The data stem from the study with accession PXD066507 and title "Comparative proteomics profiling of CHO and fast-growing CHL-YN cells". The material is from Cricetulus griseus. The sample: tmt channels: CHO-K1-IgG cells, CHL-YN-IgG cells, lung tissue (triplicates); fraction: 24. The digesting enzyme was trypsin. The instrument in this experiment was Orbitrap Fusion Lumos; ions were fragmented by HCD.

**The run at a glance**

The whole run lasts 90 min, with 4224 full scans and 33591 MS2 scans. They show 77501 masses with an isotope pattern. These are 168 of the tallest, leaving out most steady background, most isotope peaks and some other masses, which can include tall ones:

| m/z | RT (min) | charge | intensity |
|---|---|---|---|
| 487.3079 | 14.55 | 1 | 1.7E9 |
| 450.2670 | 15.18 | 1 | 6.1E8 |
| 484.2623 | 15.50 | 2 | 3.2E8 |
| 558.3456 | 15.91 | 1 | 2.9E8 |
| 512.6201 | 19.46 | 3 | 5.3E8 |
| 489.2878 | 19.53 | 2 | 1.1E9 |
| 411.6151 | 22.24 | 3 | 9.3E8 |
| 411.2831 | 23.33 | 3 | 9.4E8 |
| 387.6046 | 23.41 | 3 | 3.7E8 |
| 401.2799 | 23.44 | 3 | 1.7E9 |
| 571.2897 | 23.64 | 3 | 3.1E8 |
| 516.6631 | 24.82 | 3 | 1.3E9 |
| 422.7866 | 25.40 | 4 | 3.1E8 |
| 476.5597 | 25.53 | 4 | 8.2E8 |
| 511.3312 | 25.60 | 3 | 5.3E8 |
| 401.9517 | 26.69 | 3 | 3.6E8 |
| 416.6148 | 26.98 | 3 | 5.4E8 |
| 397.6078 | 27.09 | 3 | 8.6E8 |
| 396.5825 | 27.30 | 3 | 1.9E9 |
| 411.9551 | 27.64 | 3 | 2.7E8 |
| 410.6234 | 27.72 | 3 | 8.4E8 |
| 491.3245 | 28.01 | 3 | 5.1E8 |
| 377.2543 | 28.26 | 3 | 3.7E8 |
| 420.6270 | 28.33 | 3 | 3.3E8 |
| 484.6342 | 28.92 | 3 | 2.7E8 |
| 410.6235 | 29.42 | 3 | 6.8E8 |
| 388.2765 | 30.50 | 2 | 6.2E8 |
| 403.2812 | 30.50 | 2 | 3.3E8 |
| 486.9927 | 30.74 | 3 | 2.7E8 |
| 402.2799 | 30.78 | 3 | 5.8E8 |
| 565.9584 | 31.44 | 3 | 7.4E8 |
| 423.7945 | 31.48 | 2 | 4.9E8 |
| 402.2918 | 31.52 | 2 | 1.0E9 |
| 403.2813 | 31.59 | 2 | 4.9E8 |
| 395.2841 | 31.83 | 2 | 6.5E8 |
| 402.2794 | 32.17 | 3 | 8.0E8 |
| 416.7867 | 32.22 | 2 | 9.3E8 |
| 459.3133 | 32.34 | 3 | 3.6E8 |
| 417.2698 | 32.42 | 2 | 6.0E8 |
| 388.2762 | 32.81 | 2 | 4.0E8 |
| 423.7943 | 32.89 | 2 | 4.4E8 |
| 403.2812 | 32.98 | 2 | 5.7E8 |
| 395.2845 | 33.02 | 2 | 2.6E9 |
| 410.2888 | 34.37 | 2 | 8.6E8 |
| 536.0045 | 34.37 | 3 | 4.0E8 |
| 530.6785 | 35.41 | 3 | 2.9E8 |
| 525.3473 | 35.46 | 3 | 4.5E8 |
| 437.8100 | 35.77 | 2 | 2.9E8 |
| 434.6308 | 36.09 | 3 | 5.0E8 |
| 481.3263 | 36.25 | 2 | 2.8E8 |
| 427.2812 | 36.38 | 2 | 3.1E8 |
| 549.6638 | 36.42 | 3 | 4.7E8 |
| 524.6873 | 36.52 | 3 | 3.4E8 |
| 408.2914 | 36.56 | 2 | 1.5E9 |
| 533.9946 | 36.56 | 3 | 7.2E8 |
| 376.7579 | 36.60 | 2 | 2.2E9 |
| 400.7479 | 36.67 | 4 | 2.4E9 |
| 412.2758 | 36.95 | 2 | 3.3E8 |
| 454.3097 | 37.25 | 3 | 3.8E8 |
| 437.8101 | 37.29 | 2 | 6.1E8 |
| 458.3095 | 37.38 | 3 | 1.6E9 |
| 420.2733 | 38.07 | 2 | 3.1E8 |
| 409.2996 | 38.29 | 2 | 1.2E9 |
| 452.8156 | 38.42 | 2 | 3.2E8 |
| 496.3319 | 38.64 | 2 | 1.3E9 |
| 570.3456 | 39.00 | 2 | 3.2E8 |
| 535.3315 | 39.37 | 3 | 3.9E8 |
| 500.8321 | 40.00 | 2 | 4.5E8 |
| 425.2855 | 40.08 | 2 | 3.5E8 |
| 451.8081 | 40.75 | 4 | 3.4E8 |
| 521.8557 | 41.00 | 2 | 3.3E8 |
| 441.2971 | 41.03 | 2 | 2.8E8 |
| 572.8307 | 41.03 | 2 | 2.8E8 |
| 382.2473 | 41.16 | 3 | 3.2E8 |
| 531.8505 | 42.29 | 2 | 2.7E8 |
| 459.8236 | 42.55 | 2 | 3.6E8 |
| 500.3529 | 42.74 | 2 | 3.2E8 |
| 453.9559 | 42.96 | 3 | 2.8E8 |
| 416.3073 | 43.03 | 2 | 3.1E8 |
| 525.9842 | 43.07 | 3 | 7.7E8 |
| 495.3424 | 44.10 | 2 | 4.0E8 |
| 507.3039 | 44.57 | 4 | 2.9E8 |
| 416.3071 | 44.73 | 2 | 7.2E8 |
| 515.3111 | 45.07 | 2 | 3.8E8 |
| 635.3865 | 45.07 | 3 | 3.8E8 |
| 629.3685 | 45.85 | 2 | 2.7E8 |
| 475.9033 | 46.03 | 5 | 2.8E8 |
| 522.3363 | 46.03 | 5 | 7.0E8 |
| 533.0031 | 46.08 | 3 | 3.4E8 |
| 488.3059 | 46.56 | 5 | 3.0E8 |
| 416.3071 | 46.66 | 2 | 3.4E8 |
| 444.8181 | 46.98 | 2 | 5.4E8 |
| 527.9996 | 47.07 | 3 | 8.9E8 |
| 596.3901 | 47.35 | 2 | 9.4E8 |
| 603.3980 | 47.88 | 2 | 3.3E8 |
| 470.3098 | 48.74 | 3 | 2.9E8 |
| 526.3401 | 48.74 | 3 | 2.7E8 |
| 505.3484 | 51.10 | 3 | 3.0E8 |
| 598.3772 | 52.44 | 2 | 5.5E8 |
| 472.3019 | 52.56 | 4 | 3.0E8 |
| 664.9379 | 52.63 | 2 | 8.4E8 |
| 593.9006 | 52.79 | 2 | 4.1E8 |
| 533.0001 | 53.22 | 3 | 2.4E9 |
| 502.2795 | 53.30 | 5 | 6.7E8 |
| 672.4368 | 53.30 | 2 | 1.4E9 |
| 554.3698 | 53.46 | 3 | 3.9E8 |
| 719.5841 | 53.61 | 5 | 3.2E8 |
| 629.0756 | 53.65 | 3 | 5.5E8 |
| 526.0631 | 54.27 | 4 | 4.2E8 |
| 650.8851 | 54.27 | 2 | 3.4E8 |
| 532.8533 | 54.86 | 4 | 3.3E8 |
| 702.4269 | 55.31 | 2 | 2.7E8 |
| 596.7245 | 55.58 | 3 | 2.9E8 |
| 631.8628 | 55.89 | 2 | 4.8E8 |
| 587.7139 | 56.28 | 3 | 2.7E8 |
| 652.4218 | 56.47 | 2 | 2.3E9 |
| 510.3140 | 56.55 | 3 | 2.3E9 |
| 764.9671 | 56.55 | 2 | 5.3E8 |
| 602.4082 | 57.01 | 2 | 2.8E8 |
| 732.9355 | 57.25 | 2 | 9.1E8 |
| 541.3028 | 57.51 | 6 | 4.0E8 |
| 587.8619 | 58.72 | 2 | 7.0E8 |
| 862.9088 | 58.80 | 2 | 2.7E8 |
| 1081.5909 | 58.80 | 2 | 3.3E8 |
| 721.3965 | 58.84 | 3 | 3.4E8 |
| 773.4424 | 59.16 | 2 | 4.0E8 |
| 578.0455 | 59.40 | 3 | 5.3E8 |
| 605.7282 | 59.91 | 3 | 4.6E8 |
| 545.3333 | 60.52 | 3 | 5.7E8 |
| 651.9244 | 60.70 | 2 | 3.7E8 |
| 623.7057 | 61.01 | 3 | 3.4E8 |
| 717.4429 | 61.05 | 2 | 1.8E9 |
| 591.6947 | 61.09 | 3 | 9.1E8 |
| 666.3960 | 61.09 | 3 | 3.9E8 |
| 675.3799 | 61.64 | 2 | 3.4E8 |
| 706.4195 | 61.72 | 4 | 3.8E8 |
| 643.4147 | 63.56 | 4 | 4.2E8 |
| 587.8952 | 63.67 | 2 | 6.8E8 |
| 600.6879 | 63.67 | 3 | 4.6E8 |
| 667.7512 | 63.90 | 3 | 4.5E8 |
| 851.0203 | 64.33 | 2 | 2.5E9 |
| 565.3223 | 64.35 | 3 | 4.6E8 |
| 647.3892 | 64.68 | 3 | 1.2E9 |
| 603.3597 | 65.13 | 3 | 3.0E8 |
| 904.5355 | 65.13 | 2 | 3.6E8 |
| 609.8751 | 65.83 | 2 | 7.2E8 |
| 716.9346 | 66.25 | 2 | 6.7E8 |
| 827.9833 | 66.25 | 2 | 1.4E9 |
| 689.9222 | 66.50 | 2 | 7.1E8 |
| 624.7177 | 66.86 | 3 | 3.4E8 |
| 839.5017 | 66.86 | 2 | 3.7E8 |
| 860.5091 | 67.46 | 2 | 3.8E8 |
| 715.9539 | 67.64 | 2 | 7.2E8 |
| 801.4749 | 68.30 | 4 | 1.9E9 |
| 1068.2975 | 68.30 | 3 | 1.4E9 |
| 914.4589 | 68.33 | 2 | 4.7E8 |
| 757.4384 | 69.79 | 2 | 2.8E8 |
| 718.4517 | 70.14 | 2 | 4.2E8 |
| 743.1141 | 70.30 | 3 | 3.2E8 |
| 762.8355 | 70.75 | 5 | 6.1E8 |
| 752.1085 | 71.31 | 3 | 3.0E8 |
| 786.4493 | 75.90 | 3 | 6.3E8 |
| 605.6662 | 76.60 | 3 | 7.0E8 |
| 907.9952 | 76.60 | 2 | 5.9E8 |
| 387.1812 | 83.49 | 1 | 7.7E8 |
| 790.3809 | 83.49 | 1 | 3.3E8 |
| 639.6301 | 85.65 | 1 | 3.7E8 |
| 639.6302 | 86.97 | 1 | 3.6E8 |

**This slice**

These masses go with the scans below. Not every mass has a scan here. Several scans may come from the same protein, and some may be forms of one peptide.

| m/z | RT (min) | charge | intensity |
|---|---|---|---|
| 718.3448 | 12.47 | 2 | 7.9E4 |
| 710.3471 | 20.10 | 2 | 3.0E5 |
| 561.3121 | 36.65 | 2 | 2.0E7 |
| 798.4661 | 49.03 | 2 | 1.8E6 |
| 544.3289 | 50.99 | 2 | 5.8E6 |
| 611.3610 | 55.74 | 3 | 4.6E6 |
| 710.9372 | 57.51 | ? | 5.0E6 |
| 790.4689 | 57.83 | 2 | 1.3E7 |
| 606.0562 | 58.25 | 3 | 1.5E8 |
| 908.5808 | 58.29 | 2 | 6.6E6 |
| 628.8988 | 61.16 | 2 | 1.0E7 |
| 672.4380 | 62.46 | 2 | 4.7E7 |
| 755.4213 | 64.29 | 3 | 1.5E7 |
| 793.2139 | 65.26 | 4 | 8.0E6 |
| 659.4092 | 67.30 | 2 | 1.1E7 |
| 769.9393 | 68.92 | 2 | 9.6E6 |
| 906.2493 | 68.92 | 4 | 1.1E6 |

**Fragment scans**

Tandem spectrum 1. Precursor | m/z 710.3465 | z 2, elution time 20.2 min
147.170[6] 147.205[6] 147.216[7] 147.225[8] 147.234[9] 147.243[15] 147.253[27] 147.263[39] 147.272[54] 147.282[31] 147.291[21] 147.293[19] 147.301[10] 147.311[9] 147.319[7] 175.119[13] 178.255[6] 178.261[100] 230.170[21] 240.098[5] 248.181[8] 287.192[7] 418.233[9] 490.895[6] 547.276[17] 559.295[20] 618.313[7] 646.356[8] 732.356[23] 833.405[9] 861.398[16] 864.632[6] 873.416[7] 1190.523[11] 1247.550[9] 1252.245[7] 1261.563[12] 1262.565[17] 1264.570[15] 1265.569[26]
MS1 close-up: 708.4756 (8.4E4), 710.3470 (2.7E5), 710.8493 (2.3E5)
Marked peaks: 175.119 = y1 +R, 559.295 = y4 +QQQ, 873.416 = y7 +ANE, 287.192 = b1 +[+229.1629]-G, 418.233 = b2 +M, 547.276 = b3 +E, 618.313 = b4 +A, 732.356 = b5 +N, 861.398 = b6 +E, 833.405 = a6, 230.170 = intact tag
Proposed peptide: [+229.1629]-GMEANEQQQR
Match probability: 99%

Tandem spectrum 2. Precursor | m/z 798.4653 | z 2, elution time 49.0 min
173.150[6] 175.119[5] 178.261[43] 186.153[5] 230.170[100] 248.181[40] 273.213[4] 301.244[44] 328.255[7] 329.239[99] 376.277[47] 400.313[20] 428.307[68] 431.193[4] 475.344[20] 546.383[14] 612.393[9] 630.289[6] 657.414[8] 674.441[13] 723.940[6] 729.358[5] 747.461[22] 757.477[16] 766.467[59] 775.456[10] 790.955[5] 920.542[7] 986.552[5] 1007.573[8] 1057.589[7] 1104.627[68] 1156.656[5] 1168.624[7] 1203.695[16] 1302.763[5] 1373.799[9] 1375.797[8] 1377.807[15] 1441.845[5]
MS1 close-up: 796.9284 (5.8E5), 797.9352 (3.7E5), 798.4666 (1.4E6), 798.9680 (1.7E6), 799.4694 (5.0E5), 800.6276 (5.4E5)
Marked peaks: 376.277 = y1 +K[+229.1629], 475.344 = y2 +V, 546.383 = y3 +A, 674.441 = y4 +Q, 1168.624 = y8, 329.239 = b1 +[+229.1629]-V, 428.307 = b2 +V, 612.393 = b4 +PS, 775.456 = b5 +Y, 657.414 = y4-NH3, 757.477 = y5-CH4SO, 920.542 = y6-CH4SO, 1007.573 = y7-CH4SO, 1104.627 = y8-CH4SO, 1203.695 = y9-CH4SO, 986.552 = b7-CH4SO, 1057.589 = b8-CH4SO, 1156.656 = b9-CH4SO, 301.244 = a1, 400.313 = a2, 747.461 = a5, 766.467 = precursor-CH4SO(2+), 230.170 = intact tag
Proposed peptide: [+229.1629]-VVPSYM[+15.9949]QAVK[+229.1629]
Match probability: 99%

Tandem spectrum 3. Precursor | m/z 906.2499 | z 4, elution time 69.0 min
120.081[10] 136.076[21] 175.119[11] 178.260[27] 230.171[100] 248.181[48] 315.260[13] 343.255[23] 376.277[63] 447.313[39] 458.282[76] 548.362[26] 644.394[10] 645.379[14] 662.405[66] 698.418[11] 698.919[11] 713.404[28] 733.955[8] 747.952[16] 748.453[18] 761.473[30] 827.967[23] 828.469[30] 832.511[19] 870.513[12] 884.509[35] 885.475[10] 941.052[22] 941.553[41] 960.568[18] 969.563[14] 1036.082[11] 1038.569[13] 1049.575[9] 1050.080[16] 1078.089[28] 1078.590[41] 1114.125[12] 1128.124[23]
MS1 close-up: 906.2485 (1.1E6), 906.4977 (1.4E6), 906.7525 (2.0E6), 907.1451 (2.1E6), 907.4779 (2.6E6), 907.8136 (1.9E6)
Marked peaks: 376.277 = y1 +K[+229.1629], 447.313 = y2 +A, 548.362 = y3 +T, 662.405 = y4 +N, 761.473 = y5 +V, 832.511 = y6 +A, 960.568 = y8 +GA, 343.255 = b1 +[+229.1629]-I, 458.282 = b2 +D, 713.404 = b5 +PSA, 1038.569 = b8 +PLD, 698.418 = b9(2+) +K[+229.1629], 747.952 = b10(2+) +V, 827.967 = b11(2+) +C[+57.0215], 884.509 = b12(2+) +L, 941.052 = b13(2+) +L, 969.563 = b14(2+) +G, 1049.575 = b15(2+) +C[+57.0215], 1078.089 = b16(2+) +G, 644.394 = y4-H2O, 645.379 = y4-NH3, 315.260 = a1, 136.076 = imm Y, 230.171 = intact tag, 698.919 = b9(2+) iso1, 748.453 = b10(2+) iso1, 828.469 = b11(2+) iso1, 941.553 = b13(2+) iso1, 1050.080 = b15(2+) iso1, 1078.590 = b16(2+) iso1
Proposed peptide: [+229.1629]-IDPSAPLDK[+229.1629]VC[+57.0215]LLGC[+57.0215]GVSTGYGAAVNTAK[+229.1629]
Match probability: 99%

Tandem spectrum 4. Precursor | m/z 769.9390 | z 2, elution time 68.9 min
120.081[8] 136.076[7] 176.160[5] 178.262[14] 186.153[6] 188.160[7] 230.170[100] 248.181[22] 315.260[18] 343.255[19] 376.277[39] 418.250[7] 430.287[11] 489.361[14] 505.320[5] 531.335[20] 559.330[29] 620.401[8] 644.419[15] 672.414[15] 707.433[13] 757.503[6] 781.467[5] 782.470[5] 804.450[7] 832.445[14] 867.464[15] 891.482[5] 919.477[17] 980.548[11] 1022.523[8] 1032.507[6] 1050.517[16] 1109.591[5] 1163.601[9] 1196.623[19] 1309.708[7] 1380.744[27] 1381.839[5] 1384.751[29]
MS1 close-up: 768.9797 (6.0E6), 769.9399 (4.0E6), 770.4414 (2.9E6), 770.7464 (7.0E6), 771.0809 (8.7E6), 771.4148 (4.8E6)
Marked peaks: 376.277 = y1 +K[+229.1629], 489.361 = y2 +L, 620.401 = y3 +M, 707.433 = y4 +S, 867.464 = y5 +C[+57.0215], 980.548 = y6 +L, 1109.591 = y7 +E, 1196.623 = y8 +S, 343.255 = b1 +[+229.1629]-L, 430.287 = b2 +S, 559.330 = b3 +E, 672.414 = b4 +L, 832.445 = b5 +C[+57.0215], 919.477 = b6 +S, 1050.517 = b7 +M, 1163.601 = b8 +L, 1032.507 = b7-H2O, 315.260 = a1, 531.335 = a3, 644.419 = a4, 804.450 = a5, 891.482 = a6, 1022.523 = a7, 230.170 = intact tag
Proposed peptide: [+229.1629]-LSELC[+57.0215]SMLK[+229.1629]
Match probability: 99%

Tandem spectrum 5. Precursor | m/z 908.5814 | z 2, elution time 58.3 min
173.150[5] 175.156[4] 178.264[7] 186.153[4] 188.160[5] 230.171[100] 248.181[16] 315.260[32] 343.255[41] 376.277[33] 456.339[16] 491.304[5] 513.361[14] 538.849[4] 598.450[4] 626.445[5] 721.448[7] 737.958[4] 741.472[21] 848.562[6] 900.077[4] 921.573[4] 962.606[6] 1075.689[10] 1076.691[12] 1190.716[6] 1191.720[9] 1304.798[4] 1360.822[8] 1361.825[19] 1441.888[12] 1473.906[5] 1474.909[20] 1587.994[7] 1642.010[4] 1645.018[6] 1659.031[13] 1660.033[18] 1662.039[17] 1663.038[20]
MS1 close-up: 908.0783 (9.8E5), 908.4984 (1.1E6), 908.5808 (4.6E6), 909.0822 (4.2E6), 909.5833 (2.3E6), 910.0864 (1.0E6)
Marked peaks: 376.277 = y1 +K[+229.1629], 491.304 = y2 +D, 848.562 = y3 +K[+229.1629], 962.606 = y4 +N, 1075.689 = y5 +I, 1190.716 = y6 +D, 1360.822 = y8 +GI, 1473.906 = y9 +I, 343.255 = b1 +[+229.1629]-I, 456.339 = b2 +I, 513.361 = b3 +G, 626.445 = b4 +I, 741.472 = b5 +D, 315.260 = a1, 598.450 = a4, 230.171 = intact tag, 1076.691 = y5 iso1
Proposed peptide: [+229.1629]-IIGIDINK[+229.1629]DK[+229.1629]
Match probability: 98%

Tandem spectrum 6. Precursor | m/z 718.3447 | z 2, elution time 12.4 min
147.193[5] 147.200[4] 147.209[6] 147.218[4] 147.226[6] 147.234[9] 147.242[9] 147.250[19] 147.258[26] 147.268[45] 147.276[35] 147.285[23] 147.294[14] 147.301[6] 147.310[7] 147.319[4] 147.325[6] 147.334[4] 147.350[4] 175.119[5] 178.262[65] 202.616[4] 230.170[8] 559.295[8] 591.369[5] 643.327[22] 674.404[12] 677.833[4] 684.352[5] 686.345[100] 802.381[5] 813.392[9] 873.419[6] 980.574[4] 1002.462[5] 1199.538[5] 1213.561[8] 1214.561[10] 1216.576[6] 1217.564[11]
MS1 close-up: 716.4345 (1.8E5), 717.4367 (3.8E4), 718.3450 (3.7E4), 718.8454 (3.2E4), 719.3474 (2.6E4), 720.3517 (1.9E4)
Relative to scan 1, this peptide measures about 16.00 Da heavier. Shared peaks include that scan's y1, y4 and y7.
Marked peaks: 175.119 = y1 +R, 559.295 = y4 +QQQ, 802.381 = y6 +NE, 873.419 = y7 +A, 1002.462 = y8 +E, 684.352 = b5-CH4SO, 813.392 = b6-CH4SO, 686.345 = precursor-CH4SO(2+), 230.170 = intact tag
Proposed peptide: [+229.1629]-GM[+15.9949]EANEQQQR
Match probability: 90%

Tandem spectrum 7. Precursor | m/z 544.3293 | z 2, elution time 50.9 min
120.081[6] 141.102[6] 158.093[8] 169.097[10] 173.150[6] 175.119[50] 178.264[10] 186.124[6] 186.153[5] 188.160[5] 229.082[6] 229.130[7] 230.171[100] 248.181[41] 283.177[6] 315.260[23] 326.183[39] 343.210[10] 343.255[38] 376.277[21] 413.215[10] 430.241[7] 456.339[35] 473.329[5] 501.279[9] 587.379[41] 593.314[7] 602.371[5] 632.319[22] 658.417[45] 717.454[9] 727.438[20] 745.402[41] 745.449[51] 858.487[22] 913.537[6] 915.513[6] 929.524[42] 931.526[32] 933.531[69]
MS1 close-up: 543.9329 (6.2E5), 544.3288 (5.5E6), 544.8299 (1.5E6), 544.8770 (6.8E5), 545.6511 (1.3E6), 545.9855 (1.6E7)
Marked peaks: 175.119 = y1 +R, 343.210 = y3 +PA, 430.241 = y4 +S, 501.279 = y5 +A, 632.319 = y6 +M, 745.402 = y7 +L, 343.255 = b1 +[+229.1629]-L, 456.339 = b2 +L, 587.379 = b3 +M, 658.417 = b4 +A, 745.449 = b5 +S, 913.537 = b7 +PA, 158.093 = y1-NH3, 229.130 = y2-NH3, 326.183 = y3-NH3, 413.215 = y4-NH3, 727.438 = b5-H2O, 315.260 = a1, 717.454 = a5, 141.102 = int. PA-CO, 169.097 = int. PA, 230.171 = intact tag
Proposed peptide: [+229.1629]-LLMASPAR
Match probability: 99%

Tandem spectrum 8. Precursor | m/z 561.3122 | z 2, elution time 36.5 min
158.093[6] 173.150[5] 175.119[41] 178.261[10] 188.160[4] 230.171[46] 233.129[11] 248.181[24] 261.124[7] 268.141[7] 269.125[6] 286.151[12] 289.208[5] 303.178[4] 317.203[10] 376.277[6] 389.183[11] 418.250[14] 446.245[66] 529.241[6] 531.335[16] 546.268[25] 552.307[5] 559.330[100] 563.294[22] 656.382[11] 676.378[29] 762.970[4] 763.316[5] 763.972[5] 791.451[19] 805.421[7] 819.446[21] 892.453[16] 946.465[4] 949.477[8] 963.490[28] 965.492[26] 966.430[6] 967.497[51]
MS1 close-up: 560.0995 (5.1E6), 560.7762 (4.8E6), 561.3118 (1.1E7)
Marked peaks: 175.119 = y1 +R, 303.178 = y2 +Q, 563.294 = y4 +PY, 676.378 = y5 +L, 805.421 = y6 +E, 317.203 = b1 +[+229.1629]-S, 446.245 = b2 +E, 559.330 = b3 +L, 656.382 = b4 +P, 819.446 = b5 +Y, 158.093 = y1-NH3, 286.151 = y2-NH3, 546.268 = y4-NH3, 289.208 = a1, 418.250 = a2, 531.335 = a3, 791.451 = a5, 552.307 = precursor-H2O(2+), 233.129 = int. PY-CO, 261.124 = int. PY, 389.183 = int. PYQ, 230.171 = intact tag
Proposed peptide: [+229.1629]-SELPYQR
Match probability: 90%

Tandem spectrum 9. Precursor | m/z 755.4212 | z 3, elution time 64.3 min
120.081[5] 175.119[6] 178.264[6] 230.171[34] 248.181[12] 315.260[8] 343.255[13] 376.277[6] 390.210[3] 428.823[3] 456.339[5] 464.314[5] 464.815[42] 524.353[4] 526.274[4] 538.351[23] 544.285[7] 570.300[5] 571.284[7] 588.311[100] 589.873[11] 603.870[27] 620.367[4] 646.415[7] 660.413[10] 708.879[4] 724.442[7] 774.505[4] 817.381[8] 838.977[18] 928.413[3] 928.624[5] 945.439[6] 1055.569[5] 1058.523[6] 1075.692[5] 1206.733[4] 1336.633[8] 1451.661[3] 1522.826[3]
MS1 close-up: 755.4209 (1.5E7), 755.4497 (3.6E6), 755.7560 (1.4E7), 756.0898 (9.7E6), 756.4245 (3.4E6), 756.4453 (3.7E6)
Marked peaks: 175.119 = y1 +R, 390.210 = y4 +GTG, 588.311 = y6 +PT, 817.381 = y9 +GGD, 945.439 = y10 +Q, 1058.523 = y11 +I, 1336.633 = y13 +FM, 1451.661 = y14 +D, 343.255 = b1 +[+229.1629]-I, 456.339 = b2 +I, 928.624 = b4 +K[+229.1629]D, 464.815 = b4(2+), 1075.692 = b5 +F, 538.351 = b5(2+), 1206.733 = b6 +M, 603.870 = b6(2+), 660.413 = b7(2+) +I, 724.442 = b8(2+) +Q, 838.977 = b11(2+) +GGD, 570.300 = y6-H2O, 571.284 = y6-NH3, 928.413 = y10-NH3, 315.260 = a1, 120.081 = imm F, 230.171 = intact tag
Proposed peptide: [+229.1629]-IIK[+229.1629]DFMIQGGDPTGTGR
Match probability: 99%

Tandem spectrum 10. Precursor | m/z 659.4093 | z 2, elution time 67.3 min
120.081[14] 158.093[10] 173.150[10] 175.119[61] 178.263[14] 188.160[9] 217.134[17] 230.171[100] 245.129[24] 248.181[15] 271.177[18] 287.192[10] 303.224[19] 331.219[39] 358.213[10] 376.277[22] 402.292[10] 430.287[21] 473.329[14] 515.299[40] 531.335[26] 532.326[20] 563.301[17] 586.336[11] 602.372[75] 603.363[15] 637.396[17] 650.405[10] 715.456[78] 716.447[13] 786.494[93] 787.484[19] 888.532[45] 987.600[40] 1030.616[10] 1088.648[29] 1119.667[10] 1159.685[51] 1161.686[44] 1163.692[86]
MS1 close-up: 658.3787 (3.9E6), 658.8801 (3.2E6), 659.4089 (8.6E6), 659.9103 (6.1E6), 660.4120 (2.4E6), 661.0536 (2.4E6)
Marked peaks: 175.119 = y1 +R, 532.326 = y4 +PFL, 603.363 = y5 +A, 716.447 = y6 +L, 787.484 = y7 +A, 888.532 = y8 +T, 987.600 = y9 +V, 331.219 = b1 +[+229.1629]-T, 430.287 = b2 +V, 531.335 = b3 +T, 602.372 = b4 +A, 715.456 = b5 +L, 786.494 = b6 +A, 1030.616 = b8 +PF, 158.093 = y1-NH3, 271.177 = y2-NH3, 515.299 = y4-NH3, 586.336 = y5-NH3, 303.224 = a1, 402.292 = a2, 650.405 = precursor-H2O(2+), 217.134 = int. PF-CO, 245.129 = int. PF, 358.213 = int. PFL, 120.081 = imm F, 230.171 = intact tag
Proposed peptide: [+229.1629]-TVTALAPFLR
Match probability: 99%

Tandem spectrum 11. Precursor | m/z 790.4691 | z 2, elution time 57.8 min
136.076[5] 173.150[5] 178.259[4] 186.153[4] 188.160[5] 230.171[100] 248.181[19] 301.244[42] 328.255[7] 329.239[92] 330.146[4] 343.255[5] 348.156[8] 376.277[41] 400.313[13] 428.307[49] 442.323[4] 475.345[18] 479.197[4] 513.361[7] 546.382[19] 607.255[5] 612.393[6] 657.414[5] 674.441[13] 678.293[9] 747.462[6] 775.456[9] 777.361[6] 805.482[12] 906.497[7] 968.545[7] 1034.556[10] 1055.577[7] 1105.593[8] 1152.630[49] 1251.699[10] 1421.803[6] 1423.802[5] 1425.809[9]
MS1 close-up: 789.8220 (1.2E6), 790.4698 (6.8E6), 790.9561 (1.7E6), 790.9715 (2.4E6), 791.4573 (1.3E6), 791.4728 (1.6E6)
Compared with scan 2, this peptide measures about 15.99 Da lighter. Recurring here: that scan's b1, b2, b4, b5, y1, y2, y3 and y4. Shifted by that mass: that scan's y8 to 1152.630.
Marked peaks: 376.277 = y1 +K[+229.1629], 475.345 = y2 +V, 546.382 = y3 +A, 674.441 = y4 +Q, 805.482 = y5 +M, 968.545 = y6 +Y, 1055.577 = y7 +S, 1152.630 = y8 +P, 1251.699 = y9 +V, 329.239 = b1 +[+229.1629]-V, 428.307 = b2 +V, 612.393 = b4 +PS, 775.456 = b5 +Y, 906.497 = b6 +M, 1034.556 = b7 +Q, 1105.593 = b8 +A, 657.414 = y4-NH3, 301.244 = a1, 400.313 = a2, 747.462 = a5, 330.146 = int. PSY-H2O, 348.156 = int. PSY, 479.197 = int. PSYM, 607.255 = int. PSYMQ, 678.293 = int. PSYMQA, 136.076 = imm Y, 230.171 = intact tag
Proposed peptide: [+229.1629]-VVPSYMQAVK[+229.1629]
Match probability: 99%

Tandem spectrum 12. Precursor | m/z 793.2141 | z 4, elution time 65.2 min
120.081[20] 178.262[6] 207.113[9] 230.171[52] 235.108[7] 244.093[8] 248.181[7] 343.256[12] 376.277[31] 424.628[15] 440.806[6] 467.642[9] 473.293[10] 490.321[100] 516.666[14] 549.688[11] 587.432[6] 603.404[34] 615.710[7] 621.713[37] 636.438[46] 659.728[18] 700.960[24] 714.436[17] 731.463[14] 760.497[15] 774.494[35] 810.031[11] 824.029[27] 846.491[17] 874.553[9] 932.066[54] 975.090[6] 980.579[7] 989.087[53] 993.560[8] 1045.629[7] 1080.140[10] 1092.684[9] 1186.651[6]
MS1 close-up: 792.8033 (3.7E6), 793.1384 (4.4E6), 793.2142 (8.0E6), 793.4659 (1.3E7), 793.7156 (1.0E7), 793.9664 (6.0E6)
Marked peaks: 376.277 = y1 +K[+229.1629], 490.321 = y2 +N, 603.404 = y3 +I, 731.463 = y4 +Q, 846.491 = y5 +D, 993.560 = y6 +F, 587.432 = b1 +[+229.1629]-K[+229.1629], 636.438 = b5(2+), 424.628 = b5(3+), 700.960 = b6(2+) +E, 467.642 = b6(3+), 774.494 = b7(2+) +F, 516.666 = b7(3+), 824.029 = b8(2+) +V, 549.688 = b8(3+), 874.553 = b9(2+) +T, 932.066 = b10(2+) +D, 621.713 = b10(3+), 989.087 = b11(2+) +N, 659.728 = b11(3+), 1045.629 = b12(2+) +L, 473.293 = y2-NH3, 714.436 = y4-NH3, 980.579 = b11-NH3(2+), 1080.140 = b13-H2O(2+), 207.113 = int. SF-CO, 235.108 = int. SF, 244.093 = int. DQ, 120.081 = imm F, 230.171 = intact tag
Proposed peptide: [+229.1629]-K[+229.1629]IK[+229.1629]VDEFVTDNLSFDQINK[+229.1629]
Match probability: 99%

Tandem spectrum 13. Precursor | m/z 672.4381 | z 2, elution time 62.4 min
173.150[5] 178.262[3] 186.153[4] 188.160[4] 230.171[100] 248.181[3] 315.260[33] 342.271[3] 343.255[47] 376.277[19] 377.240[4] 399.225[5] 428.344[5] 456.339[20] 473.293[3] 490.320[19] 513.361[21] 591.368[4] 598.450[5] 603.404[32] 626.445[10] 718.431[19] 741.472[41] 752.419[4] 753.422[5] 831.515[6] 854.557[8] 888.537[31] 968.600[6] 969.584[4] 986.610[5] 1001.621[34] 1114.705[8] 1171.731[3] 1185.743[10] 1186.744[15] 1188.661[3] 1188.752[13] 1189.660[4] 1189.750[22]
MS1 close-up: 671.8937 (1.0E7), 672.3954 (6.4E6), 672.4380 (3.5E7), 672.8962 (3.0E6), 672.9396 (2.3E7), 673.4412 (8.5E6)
Compared with scan 5, the neutral mass is about 472.29 Da lighter. Shared peaks include that scan's b1, b2, b3, b4, b5 and y1. Moved by the same mass: scan 5's y4 to 490.320 (y2 here), y5 to 603.404 (y3 here), y6 to 718.431 (y4 here), y8 to 888.537 (y6 here), y9 to 1001.621 (y7 here).
Marked peaks: 376.277 = y1 +K[+229.1629], 490.320 = y2 +N, 603.404 = y3 +I, 718.431 = y4 +D, 831.515 = y5 +I, 888.537 = y6 +G, 1001.621 = y7 +I, 343.255 = b1 +[+229.1629]-I, 456.339 = b2 +I, 513.361 = b3 +G, 626.445 = b4 +I, 741.472 = b5 +D, 854.557 = b6 +I, 968.600 = b7 +N, 473.293 = y2-NH3, 315.260 = a1, 428.344 = a2, 598.450 = a4, 399.225 = int. IGID, 230.171 = intact tag
Proposed peptide: [+229.1629]-IIGIDINK[+229.1629]
Match probability: 98%

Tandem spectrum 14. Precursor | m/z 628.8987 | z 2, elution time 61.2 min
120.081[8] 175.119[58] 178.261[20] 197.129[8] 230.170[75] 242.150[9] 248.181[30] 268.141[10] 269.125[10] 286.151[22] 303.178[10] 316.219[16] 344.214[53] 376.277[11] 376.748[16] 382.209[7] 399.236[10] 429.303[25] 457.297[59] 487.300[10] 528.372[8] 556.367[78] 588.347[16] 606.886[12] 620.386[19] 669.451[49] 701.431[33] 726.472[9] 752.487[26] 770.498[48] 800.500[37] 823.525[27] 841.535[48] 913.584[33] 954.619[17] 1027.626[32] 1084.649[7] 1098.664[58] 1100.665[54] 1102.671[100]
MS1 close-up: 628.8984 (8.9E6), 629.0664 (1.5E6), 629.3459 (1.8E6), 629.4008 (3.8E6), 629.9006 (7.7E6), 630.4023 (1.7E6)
Marked peaks: 175.119 = y1 +R, 303.178 = y2 +Q, 487.300 = y4 +AL, 588.347 = y5 +T, 701.431 = y6 +L, 800.500 = y7 +V, 913.584 = y8 +L, 344.214 = b1 +[+229.1629]-N, 457.297 = b2 +L, 556.367 = b3 +V, 669.451 = b4 +L, 770.498 = b5 +T, 841.535 = b6 +A, 954.619 = b7 +L, 286.151 = y2-NH3, 399.236 = y3-NH3, 752.487 = b5-H2O, 823.525 = b6-H2O, 316.219 = a1, 429.303 = a2, 528.372 = a3, 620.386 = precursor-NH3(2+), 242.150 = int. LQ, 230.170 = intact tag
Proposed peptide: [+229.1629]-NLVLTALQR
Match probability: 99%

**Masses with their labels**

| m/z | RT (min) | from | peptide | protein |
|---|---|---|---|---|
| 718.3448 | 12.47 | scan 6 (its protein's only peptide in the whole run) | [+229.1629]-GM[+15.9949]EANEQQQR | Neuferricin (A0A8C2MCG3) (rests on one peptide) |
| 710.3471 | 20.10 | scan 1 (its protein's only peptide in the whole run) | [+229.1629]-GMEANEQQQR | Neuferricin (A0A8C2MCG3) (rests on one peptide) |
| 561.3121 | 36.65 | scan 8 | [+229.1629]-SELPYQR | Ipo4 |
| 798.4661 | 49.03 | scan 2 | [+229.1629]-VVPSYM[+15.9949]QAVK[+229.1629] | Ipo4 |
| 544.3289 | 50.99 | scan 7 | [+229.1629]-LLMASPAR | Ipo4 |
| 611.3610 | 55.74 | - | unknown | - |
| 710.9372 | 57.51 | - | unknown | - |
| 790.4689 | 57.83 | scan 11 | [+229.1629]-VVPSYMQAVK[+229.1629] | Ipo4 |
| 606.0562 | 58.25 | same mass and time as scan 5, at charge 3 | [+229.1629]-IIGIDINK[+229.1629]DK[+229.1629] | Adh5 |
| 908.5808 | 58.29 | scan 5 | [+229.1629]-IIGIDINK[+229.1629]DK[+229.1629] | Adh5 |
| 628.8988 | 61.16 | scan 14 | [+229.1629]-NLVLTALQR | Ipo4 |
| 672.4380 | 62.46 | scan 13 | [+229.1629]-IIGIDINK[+229.1629] | Adh5 |
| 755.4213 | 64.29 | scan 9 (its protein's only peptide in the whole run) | [+229.1629]-IIK[+229.1629]DFMIQGGDPTGTGR | Ppil1 (rests on one peptide) |
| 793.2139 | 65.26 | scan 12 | [+229.1629]-K[+229.1629]IK[+229.1629]VDEFVTDNLSFDQINK[+229.1629] | Adh5 |
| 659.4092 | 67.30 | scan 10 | [+229.1629]-TVTALAPFLR | Ipo4 |
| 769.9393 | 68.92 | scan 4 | [+229.1629]-LSELC[+57.0215]SMLK[+229.1629] | Ipo4 |
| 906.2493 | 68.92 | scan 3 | [+229.1629]-IDPSAPLDK[+229.1629]VC[+57.0215]LLGC[+57.0215]GVSTGYGAAVNTAK[+229.1629] | Adh5 |

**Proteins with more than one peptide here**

- Scans 2, 4, 7, 8, 10, 11 and 14: 6 peptides of Importin-4 isoform X1 (Ipo4, A0A9J7HGI5). These scans cover residues 82-90, 183-192, 363-369, 751-760, 793-801 and 968-975 of its 1114 residues.
- Scans 3, 5, 12 and 13: 4 peptides of S-(hydroxymethyl)glutathione dehydrogenase (Adh5, A0A061ILB4). These scans cover residues 160-188, 219-228 and 339-357 of its 374 residues.